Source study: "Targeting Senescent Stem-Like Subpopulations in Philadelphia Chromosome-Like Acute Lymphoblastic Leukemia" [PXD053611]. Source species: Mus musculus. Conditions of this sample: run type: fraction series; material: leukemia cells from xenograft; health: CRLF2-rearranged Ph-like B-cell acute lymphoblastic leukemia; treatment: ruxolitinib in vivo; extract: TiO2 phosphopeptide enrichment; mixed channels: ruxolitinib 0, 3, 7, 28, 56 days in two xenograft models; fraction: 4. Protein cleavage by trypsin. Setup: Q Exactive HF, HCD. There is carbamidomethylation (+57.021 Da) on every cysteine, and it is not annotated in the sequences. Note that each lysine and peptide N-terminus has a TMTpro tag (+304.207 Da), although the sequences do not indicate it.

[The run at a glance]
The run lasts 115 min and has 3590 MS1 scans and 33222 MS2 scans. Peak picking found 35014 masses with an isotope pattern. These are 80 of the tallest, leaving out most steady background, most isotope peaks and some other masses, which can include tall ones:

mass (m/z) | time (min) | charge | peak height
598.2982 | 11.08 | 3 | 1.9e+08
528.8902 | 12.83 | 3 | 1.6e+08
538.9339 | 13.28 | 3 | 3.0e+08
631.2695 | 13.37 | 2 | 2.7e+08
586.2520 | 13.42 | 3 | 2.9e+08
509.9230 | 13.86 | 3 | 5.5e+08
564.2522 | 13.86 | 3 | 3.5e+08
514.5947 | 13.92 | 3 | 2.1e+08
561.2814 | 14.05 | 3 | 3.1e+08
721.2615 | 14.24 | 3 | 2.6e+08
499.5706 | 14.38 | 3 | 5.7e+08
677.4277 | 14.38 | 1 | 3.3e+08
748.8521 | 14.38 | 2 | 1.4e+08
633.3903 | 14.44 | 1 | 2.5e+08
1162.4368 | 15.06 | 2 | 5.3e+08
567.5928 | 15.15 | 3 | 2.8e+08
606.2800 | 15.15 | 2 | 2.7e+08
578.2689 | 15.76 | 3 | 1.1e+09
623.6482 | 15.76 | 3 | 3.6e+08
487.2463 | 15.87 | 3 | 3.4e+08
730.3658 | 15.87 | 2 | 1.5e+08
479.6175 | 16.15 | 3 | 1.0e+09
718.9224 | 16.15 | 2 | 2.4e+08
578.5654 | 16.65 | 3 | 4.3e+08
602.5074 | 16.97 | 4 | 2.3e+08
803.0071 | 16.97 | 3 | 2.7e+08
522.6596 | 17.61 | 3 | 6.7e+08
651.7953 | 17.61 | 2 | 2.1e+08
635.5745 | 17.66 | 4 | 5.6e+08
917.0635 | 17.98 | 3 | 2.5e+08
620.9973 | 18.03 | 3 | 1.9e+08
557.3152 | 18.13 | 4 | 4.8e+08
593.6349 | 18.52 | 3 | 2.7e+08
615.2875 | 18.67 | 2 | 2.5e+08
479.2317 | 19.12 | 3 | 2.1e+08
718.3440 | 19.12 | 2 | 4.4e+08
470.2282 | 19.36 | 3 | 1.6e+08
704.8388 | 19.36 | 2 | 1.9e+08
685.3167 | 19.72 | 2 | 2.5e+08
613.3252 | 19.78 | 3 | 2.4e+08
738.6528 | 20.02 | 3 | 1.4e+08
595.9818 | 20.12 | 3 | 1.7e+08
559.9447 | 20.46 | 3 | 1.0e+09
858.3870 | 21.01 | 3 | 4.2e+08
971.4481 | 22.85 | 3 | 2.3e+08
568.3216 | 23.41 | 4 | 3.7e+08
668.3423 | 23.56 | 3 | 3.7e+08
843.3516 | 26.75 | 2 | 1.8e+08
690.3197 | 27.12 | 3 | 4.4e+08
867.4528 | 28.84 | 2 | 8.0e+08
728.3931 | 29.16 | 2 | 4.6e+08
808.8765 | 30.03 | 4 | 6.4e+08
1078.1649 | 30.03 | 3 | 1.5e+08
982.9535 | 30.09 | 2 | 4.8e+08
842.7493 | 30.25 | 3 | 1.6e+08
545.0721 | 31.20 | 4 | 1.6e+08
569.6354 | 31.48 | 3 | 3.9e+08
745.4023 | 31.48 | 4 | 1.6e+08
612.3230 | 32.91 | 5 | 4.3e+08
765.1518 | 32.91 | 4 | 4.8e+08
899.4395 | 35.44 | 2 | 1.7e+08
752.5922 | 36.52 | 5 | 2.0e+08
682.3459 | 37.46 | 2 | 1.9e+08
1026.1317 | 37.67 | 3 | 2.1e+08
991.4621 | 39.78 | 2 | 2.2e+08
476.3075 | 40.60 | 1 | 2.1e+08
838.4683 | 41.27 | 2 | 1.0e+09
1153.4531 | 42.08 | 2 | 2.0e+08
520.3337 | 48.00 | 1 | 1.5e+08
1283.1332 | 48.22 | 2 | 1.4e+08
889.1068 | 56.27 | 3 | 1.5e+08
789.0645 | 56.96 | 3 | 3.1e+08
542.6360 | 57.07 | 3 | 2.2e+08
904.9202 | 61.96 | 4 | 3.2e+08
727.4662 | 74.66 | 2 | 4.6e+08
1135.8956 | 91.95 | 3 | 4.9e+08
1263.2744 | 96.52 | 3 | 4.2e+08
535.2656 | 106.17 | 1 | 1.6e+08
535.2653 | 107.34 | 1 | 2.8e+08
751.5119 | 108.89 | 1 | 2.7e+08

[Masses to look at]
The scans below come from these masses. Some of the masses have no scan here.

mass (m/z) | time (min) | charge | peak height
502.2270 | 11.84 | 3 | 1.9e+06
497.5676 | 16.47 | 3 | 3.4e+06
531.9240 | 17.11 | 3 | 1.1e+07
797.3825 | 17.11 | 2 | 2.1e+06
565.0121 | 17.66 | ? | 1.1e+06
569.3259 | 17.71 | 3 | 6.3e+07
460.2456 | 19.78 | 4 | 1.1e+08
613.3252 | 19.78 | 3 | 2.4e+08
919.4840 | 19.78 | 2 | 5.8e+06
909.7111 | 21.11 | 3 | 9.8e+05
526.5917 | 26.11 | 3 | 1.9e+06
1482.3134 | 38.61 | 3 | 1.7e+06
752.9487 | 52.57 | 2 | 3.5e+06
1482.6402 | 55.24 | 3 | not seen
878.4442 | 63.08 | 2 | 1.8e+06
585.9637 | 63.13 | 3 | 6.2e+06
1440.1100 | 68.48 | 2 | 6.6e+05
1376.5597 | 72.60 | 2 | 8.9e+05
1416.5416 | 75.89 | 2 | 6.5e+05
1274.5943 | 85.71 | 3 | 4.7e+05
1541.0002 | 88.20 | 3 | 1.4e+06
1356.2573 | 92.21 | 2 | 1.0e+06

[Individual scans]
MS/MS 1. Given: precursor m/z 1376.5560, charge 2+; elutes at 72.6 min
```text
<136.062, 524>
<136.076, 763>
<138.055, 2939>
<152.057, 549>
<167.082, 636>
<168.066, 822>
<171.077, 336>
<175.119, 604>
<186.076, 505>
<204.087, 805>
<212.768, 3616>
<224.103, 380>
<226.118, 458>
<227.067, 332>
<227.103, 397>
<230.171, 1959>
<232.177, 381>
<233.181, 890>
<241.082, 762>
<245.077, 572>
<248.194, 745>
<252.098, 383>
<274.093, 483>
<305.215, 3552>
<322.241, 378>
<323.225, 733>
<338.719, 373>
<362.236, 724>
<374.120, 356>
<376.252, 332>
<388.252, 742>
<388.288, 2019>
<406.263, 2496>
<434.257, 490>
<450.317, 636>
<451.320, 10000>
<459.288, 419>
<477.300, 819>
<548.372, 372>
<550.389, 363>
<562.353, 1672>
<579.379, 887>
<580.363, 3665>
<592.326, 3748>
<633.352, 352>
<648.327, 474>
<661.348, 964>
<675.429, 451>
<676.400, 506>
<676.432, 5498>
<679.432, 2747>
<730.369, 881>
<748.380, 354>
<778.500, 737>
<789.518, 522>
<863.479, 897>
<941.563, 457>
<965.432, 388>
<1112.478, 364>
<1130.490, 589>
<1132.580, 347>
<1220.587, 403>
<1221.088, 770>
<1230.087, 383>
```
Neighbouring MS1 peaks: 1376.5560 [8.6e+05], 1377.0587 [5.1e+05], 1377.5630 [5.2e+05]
Possible peptides: {"TADS[Phospho]SS[Phospho]S[Phospho]EDEEEYVVEK": "about even, 55%", "TADSS[Phospho]S[Phospho]S[Phospho]EDEEEYVVEK": "less likely, 25%", "TADS[Phospho]S[Phospho]S[Phospho]SEDEEEYVVEK": "less likely, 5%"}
Fragment ions for the leading candidate: {"imm(Y)": 136.076, "tag ion": 305.215, "internal-EDE": 374.120, "b1": 406.263, "y1": 451.320, "b2-H2O": 459.288, "b2": 477.300, "y2-H2O": 562.353, "y2": 580.363, "b3": 592.326, "b4-H3PO4": 661.348, "y3": 679.432, "b5-H3PO4": 748.380, "y4": 778.500, "y5": 941.563}

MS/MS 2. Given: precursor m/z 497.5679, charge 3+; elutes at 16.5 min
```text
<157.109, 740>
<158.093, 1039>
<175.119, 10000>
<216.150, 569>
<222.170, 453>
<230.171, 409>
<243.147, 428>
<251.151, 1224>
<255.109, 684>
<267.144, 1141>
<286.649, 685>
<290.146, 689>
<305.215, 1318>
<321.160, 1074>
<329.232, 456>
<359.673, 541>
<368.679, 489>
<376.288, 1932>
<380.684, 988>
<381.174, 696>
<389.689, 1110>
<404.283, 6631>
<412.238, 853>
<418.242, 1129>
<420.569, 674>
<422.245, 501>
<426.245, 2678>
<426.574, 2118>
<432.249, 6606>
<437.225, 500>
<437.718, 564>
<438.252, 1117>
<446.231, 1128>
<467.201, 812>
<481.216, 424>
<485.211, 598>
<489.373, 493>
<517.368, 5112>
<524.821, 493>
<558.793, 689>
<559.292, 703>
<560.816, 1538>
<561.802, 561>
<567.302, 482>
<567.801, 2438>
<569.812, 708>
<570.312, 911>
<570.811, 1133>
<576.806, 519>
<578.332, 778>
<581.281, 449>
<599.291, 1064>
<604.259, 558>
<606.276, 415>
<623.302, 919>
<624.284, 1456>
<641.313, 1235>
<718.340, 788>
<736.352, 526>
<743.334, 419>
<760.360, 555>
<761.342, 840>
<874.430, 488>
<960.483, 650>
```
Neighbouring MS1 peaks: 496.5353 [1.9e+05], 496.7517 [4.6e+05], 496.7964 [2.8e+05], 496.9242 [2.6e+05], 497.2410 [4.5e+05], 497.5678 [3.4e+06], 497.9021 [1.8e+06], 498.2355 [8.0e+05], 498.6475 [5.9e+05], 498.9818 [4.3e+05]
Possible peptides: {"VLHS[Phospho]GS[Phospho]RDR": "almost certain, 98%"}
Fragment ions: {"y1-H2O": 157.109, "y1-NH3": 158.093, "y1": 175.119, "y5-H3PO4++": 286.649, "y2": 290.146, "tag ion": 305.215, "a1": 376.288, "b1": 404.283, "a2": 489.373, "b2": 517.368}

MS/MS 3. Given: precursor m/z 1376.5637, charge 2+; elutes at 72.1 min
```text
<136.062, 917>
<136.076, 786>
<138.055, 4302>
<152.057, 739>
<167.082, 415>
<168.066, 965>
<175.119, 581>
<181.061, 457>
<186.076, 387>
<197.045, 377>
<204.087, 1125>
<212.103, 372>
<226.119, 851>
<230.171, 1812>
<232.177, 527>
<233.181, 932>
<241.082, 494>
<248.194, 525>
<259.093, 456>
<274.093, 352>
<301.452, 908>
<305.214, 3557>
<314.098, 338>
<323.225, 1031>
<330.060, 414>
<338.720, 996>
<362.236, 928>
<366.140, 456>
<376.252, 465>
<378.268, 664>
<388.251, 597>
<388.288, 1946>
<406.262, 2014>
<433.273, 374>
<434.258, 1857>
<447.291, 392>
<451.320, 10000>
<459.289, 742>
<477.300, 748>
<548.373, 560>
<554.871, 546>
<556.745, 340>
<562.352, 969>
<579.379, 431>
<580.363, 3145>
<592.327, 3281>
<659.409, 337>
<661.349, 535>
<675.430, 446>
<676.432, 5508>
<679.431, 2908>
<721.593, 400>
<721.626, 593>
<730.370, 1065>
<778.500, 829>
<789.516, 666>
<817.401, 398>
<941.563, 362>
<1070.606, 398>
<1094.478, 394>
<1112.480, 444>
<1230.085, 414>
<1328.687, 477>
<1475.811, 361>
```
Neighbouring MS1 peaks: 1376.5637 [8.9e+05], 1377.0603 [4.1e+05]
Possible peptides: {"TADS[Phospho]S[Phospho]S[Phospho]SEDEEEYVVEK": "less likely, 35%", "TADS[Phospho]S[Phospho]SS[Phospho]EDEEEYVVEK": "less likely, 30%", "TADS[Phospho]SS[Phospho]S[Phospho]EDEEEYVVEK": "less likely, 25%", "TADSS[Phospho]S[Phospho]S[Phospho]EDEEEYVVEK": "less likely, 5%"}
Fragment ions for the leading candidate: {"imm(Y)": 136.076, "tag ion": 305.214, "a1": 378.268, "b1": 406.262, "y1": 451.320, "b2-H2O": 459.289, "b2": 477.300, "y2-H2O": 562.352, "y2": 580.363, "b3": 592.327, "b4-H3PO4": 661.349, "y3": 679.431, "y4": 778.500, "y5": 941.563, "y6": 1070.606, "y8": 1328.687}

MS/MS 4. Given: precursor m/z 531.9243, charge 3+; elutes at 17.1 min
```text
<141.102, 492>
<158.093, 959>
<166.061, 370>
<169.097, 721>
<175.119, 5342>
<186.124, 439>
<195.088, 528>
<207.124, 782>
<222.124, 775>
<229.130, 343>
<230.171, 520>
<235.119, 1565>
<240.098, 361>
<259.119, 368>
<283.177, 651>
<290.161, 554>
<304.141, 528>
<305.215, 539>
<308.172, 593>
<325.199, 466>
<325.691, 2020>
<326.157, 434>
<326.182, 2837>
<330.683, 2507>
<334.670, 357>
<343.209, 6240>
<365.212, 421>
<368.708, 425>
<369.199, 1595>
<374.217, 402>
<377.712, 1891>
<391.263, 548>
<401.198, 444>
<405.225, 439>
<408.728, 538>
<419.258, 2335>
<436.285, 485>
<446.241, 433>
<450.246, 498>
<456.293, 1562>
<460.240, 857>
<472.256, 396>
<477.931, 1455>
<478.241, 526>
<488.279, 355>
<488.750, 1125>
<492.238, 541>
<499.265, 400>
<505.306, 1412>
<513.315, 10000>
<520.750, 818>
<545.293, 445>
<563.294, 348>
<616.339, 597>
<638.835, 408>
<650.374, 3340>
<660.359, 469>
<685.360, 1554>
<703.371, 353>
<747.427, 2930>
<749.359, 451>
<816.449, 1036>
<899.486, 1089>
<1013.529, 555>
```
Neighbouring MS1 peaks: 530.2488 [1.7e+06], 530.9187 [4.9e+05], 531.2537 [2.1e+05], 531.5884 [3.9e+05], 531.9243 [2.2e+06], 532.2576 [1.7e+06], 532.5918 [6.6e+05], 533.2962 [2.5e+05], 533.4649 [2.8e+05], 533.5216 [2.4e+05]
Possible peptides: {"NNM[Oxidation]S[Phospho]PHGIPAR": "almost certain, 99%"}
Fragment ions: {"internal-PA-CO": 141.102, "y1-NH3": 158.093, "internal-PA": 169.097, "y1": 175.119, "internal-HG": 195.088, "internal-PH-CO": 207.124, "y2-NH3": 229.130, "internal-PH": 235.119, "tag ion": 305.215, "internal-HGI": 308.172, "y3-H2O": 325.199, "y6++": 325.691, "y3-NH3": 326.182, "y3": 343.209, "y7++": 374.217, "a1": 391.263, "internal-PHGI": 405.225, "y8-H3PO4++": 408.728, "b1": 419.258, "y4": 456.293, "b6-H3PO4++": 492.238, "p-H3PO4+++": 499.265, "a2": 505.306, "y5": 513.315, "b7-H3PO4++": 520.750, "b3-CH4SO": 616.339, "y6": 650.374, "y7": 747.427, "b4-H3PO4": 749.359, "y8-H3PO4": 816.449}

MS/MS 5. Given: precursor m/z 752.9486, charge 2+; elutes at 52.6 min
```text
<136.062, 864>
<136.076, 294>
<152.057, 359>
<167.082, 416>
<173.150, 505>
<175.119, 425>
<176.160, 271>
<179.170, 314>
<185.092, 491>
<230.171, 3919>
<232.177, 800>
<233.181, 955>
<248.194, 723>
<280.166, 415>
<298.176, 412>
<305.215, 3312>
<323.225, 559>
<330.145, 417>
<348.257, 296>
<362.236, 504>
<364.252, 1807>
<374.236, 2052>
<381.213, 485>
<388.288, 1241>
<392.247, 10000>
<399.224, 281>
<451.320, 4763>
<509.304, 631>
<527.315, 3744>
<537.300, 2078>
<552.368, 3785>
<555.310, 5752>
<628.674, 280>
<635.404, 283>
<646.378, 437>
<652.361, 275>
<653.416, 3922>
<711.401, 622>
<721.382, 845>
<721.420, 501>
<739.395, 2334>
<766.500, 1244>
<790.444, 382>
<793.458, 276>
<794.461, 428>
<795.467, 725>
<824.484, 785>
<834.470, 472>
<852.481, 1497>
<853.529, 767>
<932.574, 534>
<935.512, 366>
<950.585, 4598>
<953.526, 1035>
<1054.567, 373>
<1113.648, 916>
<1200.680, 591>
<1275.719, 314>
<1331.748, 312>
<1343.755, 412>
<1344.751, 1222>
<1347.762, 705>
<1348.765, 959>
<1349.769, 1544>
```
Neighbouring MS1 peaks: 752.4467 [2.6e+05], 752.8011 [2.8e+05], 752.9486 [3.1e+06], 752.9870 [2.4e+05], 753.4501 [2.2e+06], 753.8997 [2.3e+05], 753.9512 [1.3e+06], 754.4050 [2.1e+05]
Possible peptides: {"SYPSLTTK": "almost certain, 99%"}
Fragment ions: {"imm(Y)": 136.076, "internal-PS-H2O": 167.082, "internal-PS": 185.092, "internal-PSL-H2O": 280.166, "internal-PSL": 298.176, "tag ion": 305.215, "a1": 364.252, "b1": 392.247, "internal-PSLT": 399.224, "y1": 451.320, "a2": 527.315, "b2-H2O": 537.300, "y2": 552.368, "b2": 555.310, "y3-H2O": 635.404, "b3": 652.361, "y3": 653.416, "a4": 711.401, "b4-H2O": 721.382, "b4": 739.395, "y4": 766.500, "a5": 824.484, "b5-H2O": 834.470, "b5": 852.481, "y5": 853.529, "y6-H2O": 932.574, "b6-H2O": 935.512, "y6": 950.585, "b6": 953.526, "b7": 1054.567, "y7": 1113.648}

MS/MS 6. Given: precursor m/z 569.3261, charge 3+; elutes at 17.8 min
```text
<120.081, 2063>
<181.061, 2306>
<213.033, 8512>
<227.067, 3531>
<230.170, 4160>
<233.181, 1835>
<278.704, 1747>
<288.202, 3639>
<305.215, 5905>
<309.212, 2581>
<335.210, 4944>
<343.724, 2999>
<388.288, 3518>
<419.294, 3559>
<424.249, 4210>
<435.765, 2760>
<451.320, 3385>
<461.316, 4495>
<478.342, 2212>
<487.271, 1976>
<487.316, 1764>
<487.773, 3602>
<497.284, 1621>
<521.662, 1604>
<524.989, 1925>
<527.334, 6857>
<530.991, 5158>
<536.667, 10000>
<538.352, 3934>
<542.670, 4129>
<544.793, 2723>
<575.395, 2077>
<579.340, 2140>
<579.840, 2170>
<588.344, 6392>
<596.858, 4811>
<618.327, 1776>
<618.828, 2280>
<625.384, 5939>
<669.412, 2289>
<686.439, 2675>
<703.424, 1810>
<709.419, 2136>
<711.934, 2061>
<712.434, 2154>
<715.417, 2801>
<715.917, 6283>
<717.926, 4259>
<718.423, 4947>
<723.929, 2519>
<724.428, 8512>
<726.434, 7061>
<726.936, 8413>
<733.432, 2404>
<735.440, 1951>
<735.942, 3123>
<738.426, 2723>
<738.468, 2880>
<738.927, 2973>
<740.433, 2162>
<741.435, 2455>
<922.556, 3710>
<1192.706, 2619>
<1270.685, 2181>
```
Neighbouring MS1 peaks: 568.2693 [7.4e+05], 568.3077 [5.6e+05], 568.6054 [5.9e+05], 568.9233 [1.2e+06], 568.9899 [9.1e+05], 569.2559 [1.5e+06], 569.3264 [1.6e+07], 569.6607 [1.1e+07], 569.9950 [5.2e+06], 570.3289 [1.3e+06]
Possible peptides: {"RRS[Phospho]PSLSSK": "almost certain, 98%"}
Fragment ions: {"tag ion": 305.215, "b2++": 309.212, "b3-H3PO4++": 343.724, "b5-H3PO4++": 435.765, "y1": 451.320, "b1": 461.316, "p-H3PO4+++": 536.667, "y2": 538.352, "b8-H3PO4++": 579.340, "b8-H3PO4++ isotope": 579.840, "y3": 625.384, "b3-H3PO4": 686.439, "y4": 738.468, "y6": 922.556}

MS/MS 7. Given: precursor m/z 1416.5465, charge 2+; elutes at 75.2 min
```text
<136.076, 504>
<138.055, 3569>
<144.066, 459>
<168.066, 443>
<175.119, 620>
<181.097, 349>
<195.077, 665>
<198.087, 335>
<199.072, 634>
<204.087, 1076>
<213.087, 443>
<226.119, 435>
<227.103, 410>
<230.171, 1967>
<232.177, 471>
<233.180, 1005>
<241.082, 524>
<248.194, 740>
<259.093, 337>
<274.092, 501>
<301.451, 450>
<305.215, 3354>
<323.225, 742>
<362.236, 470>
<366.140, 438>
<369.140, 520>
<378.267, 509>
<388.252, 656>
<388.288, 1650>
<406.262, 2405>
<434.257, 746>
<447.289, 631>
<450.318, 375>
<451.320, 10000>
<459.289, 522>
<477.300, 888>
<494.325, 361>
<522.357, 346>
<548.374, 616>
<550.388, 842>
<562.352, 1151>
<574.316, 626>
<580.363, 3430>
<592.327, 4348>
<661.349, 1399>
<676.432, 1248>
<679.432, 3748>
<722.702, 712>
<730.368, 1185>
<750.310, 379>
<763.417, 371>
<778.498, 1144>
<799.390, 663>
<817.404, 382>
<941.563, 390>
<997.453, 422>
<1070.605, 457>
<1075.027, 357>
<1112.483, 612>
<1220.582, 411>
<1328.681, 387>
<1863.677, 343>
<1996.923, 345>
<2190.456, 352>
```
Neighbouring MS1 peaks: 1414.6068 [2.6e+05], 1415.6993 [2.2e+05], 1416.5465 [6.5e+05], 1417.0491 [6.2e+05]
Possible peptides: {"TADS[Phospho]S[Phospho]S[Phospho]S[Phospho]EDEEEYVVEK": "highly likely, 95%"}
Fragment ions: {"imm(Y)": 136.076, "internal-EE-H2O": 241.082, "internal-EE": 259.093, "tag ion": 305.215, "a1": 378.267, "b1": 406.262, "y1": 451.320, "b2-H2O": 459.289, "b2": 477.300, "y2-H2O": 562.352, "b3-H2O": 574.316, "y2": 580.363, "b3": 592.327, "b4-H3PO4": 661.349, "y3": 679.432, "y4": 778.498, "y5": 941.563, "y6": 1070.605, "y8": 1328.681}

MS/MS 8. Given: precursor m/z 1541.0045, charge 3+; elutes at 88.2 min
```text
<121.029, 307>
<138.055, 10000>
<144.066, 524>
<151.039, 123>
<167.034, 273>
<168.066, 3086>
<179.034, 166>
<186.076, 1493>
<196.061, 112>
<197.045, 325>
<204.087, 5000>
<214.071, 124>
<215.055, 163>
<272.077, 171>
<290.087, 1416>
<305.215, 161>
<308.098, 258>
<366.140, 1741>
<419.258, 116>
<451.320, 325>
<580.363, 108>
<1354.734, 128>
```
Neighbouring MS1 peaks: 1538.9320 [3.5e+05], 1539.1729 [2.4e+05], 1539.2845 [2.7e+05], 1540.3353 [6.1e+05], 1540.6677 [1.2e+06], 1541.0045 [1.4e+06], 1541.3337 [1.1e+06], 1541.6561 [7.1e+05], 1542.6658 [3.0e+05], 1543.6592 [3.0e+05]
Possible peptides: unidentified

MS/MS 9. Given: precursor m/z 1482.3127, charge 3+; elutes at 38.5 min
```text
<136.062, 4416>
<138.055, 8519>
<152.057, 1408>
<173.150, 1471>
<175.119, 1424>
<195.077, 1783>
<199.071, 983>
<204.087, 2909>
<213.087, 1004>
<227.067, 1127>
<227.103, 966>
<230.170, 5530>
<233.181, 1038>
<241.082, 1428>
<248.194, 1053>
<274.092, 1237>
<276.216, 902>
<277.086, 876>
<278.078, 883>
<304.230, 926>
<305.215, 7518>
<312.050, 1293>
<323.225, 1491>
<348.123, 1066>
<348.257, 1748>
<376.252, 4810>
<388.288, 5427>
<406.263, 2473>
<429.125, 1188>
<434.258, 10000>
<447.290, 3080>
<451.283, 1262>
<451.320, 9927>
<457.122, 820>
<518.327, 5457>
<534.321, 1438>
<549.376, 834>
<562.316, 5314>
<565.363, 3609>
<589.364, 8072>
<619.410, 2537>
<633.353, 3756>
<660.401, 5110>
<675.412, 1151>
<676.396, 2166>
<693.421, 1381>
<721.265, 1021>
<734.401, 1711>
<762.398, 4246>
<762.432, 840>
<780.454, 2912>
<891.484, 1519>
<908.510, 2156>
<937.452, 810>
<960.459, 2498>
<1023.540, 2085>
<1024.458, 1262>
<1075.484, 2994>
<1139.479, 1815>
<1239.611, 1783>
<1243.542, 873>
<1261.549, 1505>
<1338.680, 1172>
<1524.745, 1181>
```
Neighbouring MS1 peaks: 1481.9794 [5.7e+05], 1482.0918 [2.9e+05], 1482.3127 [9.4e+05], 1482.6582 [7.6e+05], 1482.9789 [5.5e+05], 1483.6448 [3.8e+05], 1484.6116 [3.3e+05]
Possible peptides: {"EQAEM[Oxidation]DDADNS[Phospho]EKS[Phospho]VNEENGEVSEDQSQNK at M+1": "more likely than not, 70%", "EQAEM[Oxidation]DDADNS[Phospho]EKS[Phospho]VNEEN[Deamidated]GEVSEDQSQNK": "less likely, 20%"}
Fragment ions for the leading candidate: {"tag ion": 305.215, "internal-AEM[Oxidation]": 348.123, "a1": 406.263, "b1": 434.258, "y1": 451.320, "a2": 534.321, "b2": 562.316, "y2": 565.363, "b3": 633.353, "y3-H2O": 675.412, "y3-NH3": 676.396, "y3": 693.421, "a4": 734.401, "b4": 762.398, "y4": 780.454, "y5-NH3": 891.484, "y5": 908.510, "b6-CH4SO": 960.459, "y6": 1023.540, "b6": 1024.458, "b7-CH4SO": 1075.484, "b7": 1139.479, "y8": 1239.611, "b9-CH4SO": 1261.549, "y9": 1338.680, "y11": 1524.745}

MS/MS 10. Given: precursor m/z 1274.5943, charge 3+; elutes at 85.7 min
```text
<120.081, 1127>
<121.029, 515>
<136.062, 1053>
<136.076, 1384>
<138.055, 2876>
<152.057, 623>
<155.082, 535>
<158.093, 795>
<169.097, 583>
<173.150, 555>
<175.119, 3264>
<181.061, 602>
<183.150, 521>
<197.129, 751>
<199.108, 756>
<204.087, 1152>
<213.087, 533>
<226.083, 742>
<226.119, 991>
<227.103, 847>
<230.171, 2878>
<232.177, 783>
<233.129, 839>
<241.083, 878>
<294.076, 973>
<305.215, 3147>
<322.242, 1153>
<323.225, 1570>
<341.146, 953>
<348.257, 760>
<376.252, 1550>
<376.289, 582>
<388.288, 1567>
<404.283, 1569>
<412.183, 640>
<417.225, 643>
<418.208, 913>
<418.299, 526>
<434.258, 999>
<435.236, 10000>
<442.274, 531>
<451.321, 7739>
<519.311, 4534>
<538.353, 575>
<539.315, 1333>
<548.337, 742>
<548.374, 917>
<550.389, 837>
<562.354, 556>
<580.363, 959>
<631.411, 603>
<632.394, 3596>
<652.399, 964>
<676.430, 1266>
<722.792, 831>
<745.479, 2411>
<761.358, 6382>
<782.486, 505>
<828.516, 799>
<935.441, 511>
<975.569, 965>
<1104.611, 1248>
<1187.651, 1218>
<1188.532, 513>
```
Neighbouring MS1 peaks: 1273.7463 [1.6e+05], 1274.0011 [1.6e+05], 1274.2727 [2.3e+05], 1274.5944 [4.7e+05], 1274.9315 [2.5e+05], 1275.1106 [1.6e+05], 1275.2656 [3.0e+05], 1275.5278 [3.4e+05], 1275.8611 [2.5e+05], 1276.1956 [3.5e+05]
Possible peptides: {"VDIITEEM[Oxidation]PENALPS[Phospho]DEDDKDPNDPYR": "highly likely, 90%"}
Fragment ions: {"imm(Y)": 136.076, "y1-NH3": 158.093, "y1": 175.119, "internal-PE-CO": 199.108, "internal-DP": 213.087, "internal-PE": 227.103, "tag ion": 305.215, "internal-PEN": 341.146, "a1": 376.289, "b1": 404.283, "internal-PENA": 412.183, "y3-H2O": 417.225, "y3-NH3": 418.208, "y3": 435.236, "b2": 519.311, "internal-DK": 548.337, "b3": 632.394, "b4": 745.479, "y6": 761.358, "b5-H2O": 828.516, "b6": 975.569, "b7": 1104.611, "b8-CH4SO": 1187.651}

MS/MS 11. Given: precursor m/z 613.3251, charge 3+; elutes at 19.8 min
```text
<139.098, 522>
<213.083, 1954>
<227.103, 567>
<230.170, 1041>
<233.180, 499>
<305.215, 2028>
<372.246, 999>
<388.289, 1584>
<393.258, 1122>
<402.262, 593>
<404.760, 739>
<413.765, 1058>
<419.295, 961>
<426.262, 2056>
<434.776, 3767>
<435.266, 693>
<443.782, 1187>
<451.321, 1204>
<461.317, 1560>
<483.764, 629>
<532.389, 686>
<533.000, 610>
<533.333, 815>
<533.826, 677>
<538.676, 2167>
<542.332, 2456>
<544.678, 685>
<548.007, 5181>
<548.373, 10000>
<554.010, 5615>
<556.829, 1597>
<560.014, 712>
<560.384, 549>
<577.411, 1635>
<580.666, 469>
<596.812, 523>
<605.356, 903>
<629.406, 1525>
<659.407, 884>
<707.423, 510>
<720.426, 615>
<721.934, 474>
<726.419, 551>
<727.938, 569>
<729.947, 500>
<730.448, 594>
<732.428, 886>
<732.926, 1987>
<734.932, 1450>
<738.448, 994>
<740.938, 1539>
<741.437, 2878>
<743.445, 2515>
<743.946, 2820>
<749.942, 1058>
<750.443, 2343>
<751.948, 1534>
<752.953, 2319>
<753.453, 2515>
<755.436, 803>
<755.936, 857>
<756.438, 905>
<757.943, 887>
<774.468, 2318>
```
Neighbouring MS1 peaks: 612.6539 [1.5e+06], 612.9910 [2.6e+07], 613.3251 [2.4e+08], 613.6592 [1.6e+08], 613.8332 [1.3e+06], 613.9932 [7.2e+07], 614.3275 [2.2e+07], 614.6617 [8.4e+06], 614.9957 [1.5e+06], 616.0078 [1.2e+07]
Possible peptides: {"RVS[Phospho]RT[Phospho]PEPK": "almost certain, 99%"}
Fragment ions: {"tag ion": 305.215, "b4-H3PO4++": 393.258, "y1": 451.321, "b1": 461.317, "b5-H3PO4++": 483.764, "a2": 532.389, "y2": 548.373, "b2": 560.384, "p-H3PO4+++": 580.666, "b7-H3PO4++": 596.812, "b3-H3PO4": 629.406, "y3-H2O": 659.407, "y4": 774.468}

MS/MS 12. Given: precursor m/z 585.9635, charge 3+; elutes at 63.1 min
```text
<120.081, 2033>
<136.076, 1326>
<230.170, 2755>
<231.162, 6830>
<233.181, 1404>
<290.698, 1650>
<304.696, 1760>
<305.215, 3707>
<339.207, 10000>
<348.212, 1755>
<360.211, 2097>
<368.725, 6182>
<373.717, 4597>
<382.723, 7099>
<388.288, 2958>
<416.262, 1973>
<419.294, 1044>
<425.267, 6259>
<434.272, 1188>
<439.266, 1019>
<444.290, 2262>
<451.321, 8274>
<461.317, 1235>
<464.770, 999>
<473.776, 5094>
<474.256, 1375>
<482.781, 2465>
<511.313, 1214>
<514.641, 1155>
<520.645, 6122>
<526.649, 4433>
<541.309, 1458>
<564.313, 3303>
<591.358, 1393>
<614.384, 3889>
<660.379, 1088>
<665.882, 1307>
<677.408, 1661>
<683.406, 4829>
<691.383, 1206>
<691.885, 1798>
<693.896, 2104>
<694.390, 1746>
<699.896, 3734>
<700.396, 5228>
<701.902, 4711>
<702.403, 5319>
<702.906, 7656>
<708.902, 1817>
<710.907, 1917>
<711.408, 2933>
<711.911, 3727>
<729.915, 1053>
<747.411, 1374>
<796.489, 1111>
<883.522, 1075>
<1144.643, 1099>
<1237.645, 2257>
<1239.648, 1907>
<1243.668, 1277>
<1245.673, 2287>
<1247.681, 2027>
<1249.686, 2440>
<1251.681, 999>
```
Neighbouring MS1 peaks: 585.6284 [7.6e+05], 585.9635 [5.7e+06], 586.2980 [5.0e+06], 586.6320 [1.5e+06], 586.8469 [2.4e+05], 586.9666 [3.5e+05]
Possible peptides: {"RFS[Phospho]SLS[Phospho]YK": "highly likely, 95%"}
Fragment ions: {"imm(F)": 120.081, "imm(Y)": 136.076, "b1++": 231.162, "b2++": 304.696, "tag ion": 305.215, "b3-H3PO4++": 339.207, "b4-H3PO4++": 382.723, "b5-H3PO4++": 439.266, "y1": 451.321, "b1": 461.317, "b2-NH3": 591.358, "y2": 614.384, "b3-H3PO4": 677.408, "y3-H3PO4": 683.406, "y4-H3PO4": 796.489, "y5-H3PO4": 883.522}

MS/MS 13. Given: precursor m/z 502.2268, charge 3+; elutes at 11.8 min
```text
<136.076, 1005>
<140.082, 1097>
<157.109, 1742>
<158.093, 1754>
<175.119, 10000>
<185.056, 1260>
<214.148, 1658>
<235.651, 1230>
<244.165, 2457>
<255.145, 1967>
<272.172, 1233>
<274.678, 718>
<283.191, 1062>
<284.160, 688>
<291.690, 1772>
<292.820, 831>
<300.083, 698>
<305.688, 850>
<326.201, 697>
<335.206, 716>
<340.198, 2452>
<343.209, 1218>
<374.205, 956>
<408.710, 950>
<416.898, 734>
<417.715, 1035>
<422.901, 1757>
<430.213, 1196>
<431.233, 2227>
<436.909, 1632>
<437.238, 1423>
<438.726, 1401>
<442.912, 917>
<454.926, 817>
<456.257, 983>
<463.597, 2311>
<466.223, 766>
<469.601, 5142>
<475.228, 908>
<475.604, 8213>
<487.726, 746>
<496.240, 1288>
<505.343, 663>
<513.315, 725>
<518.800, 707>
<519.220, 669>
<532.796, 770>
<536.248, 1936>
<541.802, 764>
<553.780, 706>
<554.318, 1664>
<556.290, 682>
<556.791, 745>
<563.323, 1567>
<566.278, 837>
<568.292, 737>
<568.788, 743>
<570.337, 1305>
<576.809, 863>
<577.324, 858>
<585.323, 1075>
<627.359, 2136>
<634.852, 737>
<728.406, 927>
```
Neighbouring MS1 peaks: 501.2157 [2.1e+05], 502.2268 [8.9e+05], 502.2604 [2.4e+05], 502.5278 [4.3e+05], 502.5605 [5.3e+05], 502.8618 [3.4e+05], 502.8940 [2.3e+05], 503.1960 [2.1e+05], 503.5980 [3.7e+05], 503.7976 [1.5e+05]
Possible peptides: no confident match

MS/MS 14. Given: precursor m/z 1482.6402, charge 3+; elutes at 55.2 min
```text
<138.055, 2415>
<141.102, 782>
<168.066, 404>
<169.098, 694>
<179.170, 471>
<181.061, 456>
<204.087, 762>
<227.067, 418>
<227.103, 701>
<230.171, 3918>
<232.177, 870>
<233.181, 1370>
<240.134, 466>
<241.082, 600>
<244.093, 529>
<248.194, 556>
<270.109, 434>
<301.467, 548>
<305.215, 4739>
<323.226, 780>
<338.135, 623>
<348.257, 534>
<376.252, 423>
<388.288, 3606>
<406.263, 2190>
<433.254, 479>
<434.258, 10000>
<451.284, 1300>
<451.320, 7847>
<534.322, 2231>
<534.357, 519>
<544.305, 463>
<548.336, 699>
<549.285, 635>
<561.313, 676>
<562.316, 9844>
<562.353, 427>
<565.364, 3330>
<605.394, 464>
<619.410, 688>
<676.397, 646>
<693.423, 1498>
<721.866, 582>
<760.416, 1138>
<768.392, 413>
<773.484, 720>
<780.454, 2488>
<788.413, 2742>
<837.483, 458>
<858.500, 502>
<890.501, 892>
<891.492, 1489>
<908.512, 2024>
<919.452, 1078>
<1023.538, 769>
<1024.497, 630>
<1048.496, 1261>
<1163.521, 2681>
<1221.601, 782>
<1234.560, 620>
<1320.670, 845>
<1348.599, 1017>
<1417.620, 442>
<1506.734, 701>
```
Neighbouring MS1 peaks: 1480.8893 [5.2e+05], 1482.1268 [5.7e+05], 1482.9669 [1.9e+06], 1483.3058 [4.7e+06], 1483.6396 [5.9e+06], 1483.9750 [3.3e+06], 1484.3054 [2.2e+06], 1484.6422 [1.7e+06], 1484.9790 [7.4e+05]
Possible peptides: {"EQAEM[Oxidation]DDADNS[Phospho]EKSVNEEN[Deamidated]GEVS[Phospho]EDQSQNK at M+1": "more likely than not, 65%", "EQAEM[Oxidation]DDADN[Deamidated]S[Phospho]EKSVNEENGEVS[Phospho]EDQSQNK at M+1": "less likely, 10%", "EQAEM[Oxidation]DDADNS[Phospho]EKSVN[Deamidated]EENGEVS[Phospho]EDQSQNK at M+1": "less likely, 10%"}
Fragment ions for the leading candidate: {"internal-NE": 244.093, "tag ion": 305.215, "a1": 406.263, "b1": 434.258, "y1": 451.320, "a2": 534.322, "internal-EK-CO": 534.357, "b2-H2O": 544.305, "y2-NH3": 548.336, "b2": 562.316, "internal-EK": 562.353, "y2": 565.364, "internal-KSV": 619.410, "y3-NH3": 676.397, "y3": 693.423, "y4": 780.454, "y5-H2O": 890.501, "y5-NH3": 891.492, "y5": 908.512, "y6": 1023.538, "y8-H3PO4": 1221.601, "y9-H3PO4": 1320.670, "y11-H3PO4": 1506.734}

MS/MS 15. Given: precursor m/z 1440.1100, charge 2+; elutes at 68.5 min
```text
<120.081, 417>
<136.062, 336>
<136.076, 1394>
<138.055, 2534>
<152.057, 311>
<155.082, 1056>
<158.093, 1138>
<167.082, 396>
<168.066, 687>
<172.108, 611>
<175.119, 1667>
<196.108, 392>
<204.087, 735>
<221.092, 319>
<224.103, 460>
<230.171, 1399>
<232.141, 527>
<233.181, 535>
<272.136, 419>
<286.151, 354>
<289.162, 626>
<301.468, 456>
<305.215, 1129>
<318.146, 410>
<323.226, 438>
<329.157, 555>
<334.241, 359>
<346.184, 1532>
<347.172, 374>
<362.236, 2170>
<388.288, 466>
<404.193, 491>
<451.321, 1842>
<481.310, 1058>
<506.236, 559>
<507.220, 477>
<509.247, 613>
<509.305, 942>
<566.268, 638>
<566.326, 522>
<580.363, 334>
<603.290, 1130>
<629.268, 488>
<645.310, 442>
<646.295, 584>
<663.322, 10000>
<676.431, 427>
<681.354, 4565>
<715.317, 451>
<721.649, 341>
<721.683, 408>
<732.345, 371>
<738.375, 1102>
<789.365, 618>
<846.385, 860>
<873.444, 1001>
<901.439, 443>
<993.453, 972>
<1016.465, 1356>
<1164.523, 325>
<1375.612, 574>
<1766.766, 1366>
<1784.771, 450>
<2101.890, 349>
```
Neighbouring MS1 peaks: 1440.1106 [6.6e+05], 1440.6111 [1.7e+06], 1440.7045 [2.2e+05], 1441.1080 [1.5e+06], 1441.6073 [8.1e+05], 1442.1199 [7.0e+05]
Possible peptides: {"GFGDGYNGYGGGPGGGNFGGS[Phospho]PGYGGGR": "almost certain, 99%"}
Fragment ions: {"imm(F)": 120.081, "imm(Y)": 136.076, "internal-GP": 155.082, "y1-NH3": 158.093, "y1": 175.119, "internal-GY": 221.092, "y2": 232.141, "y3-NH3": 272.136, "y3": 289.162, "tag ion": 305.215, "internal-PGY": 318.146, "y4-NH3": 329.157, "a1": 334.241, "y4": 346.184, "b1": 362.236, "a2": 481.310, "y5": 509.247, "b2": 509.305, "y6": 566.268, "b3": 566.326, "y7-NH3": 646.295, "y7": 663.322, "b4": 681.354, "y8-H3PO4": 732.345, "b5": 738.375, "y9-H3PO4": 789.365, "y10-H3PO4": 846.385, "a6": 873.444, "b6": 901.439, "y11-H3PO4": 993.453, "y13-H3PO4": 1164.523, "y16-H3PO4": 1375.612, "y21-H3PO4": 1766.766}

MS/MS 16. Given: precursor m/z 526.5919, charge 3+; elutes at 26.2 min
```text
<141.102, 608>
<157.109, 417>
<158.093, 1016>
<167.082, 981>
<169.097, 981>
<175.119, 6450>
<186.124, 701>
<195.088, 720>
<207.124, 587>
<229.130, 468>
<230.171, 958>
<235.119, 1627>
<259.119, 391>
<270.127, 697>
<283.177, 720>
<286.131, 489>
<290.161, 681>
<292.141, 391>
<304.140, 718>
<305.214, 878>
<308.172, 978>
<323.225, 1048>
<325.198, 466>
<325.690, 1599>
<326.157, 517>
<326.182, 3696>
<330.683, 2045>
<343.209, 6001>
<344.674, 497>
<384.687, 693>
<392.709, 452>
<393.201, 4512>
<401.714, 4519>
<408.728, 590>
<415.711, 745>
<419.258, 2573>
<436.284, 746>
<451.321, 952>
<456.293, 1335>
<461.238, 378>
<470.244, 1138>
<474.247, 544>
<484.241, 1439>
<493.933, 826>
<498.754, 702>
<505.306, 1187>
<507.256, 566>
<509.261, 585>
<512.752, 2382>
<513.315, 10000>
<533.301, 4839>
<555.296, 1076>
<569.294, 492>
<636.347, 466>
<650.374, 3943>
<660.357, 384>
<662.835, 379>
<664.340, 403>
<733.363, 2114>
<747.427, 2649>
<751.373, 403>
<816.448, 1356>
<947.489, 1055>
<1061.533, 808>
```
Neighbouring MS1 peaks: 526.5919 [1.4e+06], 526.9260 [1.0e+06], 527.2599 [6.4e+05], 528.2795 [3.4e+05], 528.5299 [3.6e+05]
Relative to scan 4, this peptide measures about 16.00 Da lighter. The peaks in common include that scan's b1, y1, y3, y4, y5, y6, y6++ and y7.
Possible peptides: {"NNMS[Phospho]PHGIPAR": "almost certain, 99%"}
Fragment ions: {"internal-PA-CO": 141.102, "y1-H2O": 157.109, "y1-NH3": 158.093, "internal-PA": 169.097, "y1": 175.119, "internal-HG": 195.088, "internal-PH-CO": 207.124, "y2-NH3": 229.130, "internal-PH": 235.119, "internal-PHG": 292.141, "tag ion": 305.214, "internal-HGI": 308.172, "y3-H2O": 325.198, "y6++": 325.690, "y3-NH3": 326.182, "y3": 343.209, "y8-H3PO4++": 408.728, "b1": 419.258, "y4": 456.293, "y9-H3PO4++": 474.247, "b6-H3PO4++": 484.241, "p-H3PO4+++": 493.933, "a2": 505.306, "b7-H3PO4++": 512.752, "y5": 513.315, "b2": 533.301, "b8-H3PO4++": 569.294, "a3": 636.347, "y6": 650.374, "b3": 664.340, "b4-H3PO4": 733.363, "y7": 747.427, "y8-H3PO4": 816.448, "y9-H3PO4": 947.489, "y10-H3PO4": 1061.533}

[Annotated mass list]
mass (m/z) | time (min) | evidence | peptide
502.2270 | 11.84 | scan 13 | no label
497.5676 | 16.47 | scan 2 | VLHS[Phospho]GS[Phospho]RDR
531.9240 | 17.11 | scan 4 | NNM[Oxidation]S[Phospho]PHGIPAR
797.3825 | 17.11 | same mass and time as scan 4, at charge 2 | NNM[Oxidation]S[Phospho]PHGIPAR
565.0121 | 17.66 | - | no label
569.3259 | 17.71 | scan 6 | RRS[Phospho]PSLSSK
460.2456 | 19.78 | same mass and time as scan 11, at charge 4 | RVS[Phospho]RT[Phospho]PEPK
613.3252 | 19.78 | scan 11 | RVS[Phospho]RT[Phospho]PEPK
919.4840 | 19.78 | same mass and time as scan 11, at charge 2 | RVS[Phospho]RT[Phospho]PEPK
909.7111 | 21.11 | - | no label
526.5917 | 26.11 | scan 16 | NNMS[Phospho]PHGIPAR
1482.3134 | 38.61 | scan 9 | EQAEM[Oxidation]DDADNS[Phospho]EKS[Phospho]VNEENGEVSEDQSQNK at M+1 (uncertain)
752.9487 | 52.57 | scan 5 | SYPSLTTK
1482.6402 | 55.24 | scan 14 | EQAEM[Oxidation]DDADNS[Phospho]EKSVNEEN[Deamidated]GEVS[Phospho]EDQSQNK at M+1 (uncertain)
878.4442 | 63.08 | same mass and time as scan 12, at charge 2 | RFS[Phospho]SLS[Phospho]YK
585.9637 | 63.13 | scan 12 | RFS[Phospho]SLS[Phospho]YK
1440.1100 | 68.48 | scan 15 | GFGDGYNGYGGGPGGGNFGGS[Phospho]PGYGGGR
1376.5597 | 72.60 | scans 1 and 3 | TADS[Phospho]SS[Phospho]S[Phospho]EDEEEYVVEK (uncertain)
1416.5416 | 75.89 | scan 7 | TADS[Phospho]S[Phospho]S[Phospho]S[Phospho]EDEEEYVVEK
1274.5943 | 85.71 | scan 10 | VDIITEEM[Oxidation]PENALPS[Phospho]DEDDKDPNDPYR
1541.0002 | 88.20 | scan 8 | no label
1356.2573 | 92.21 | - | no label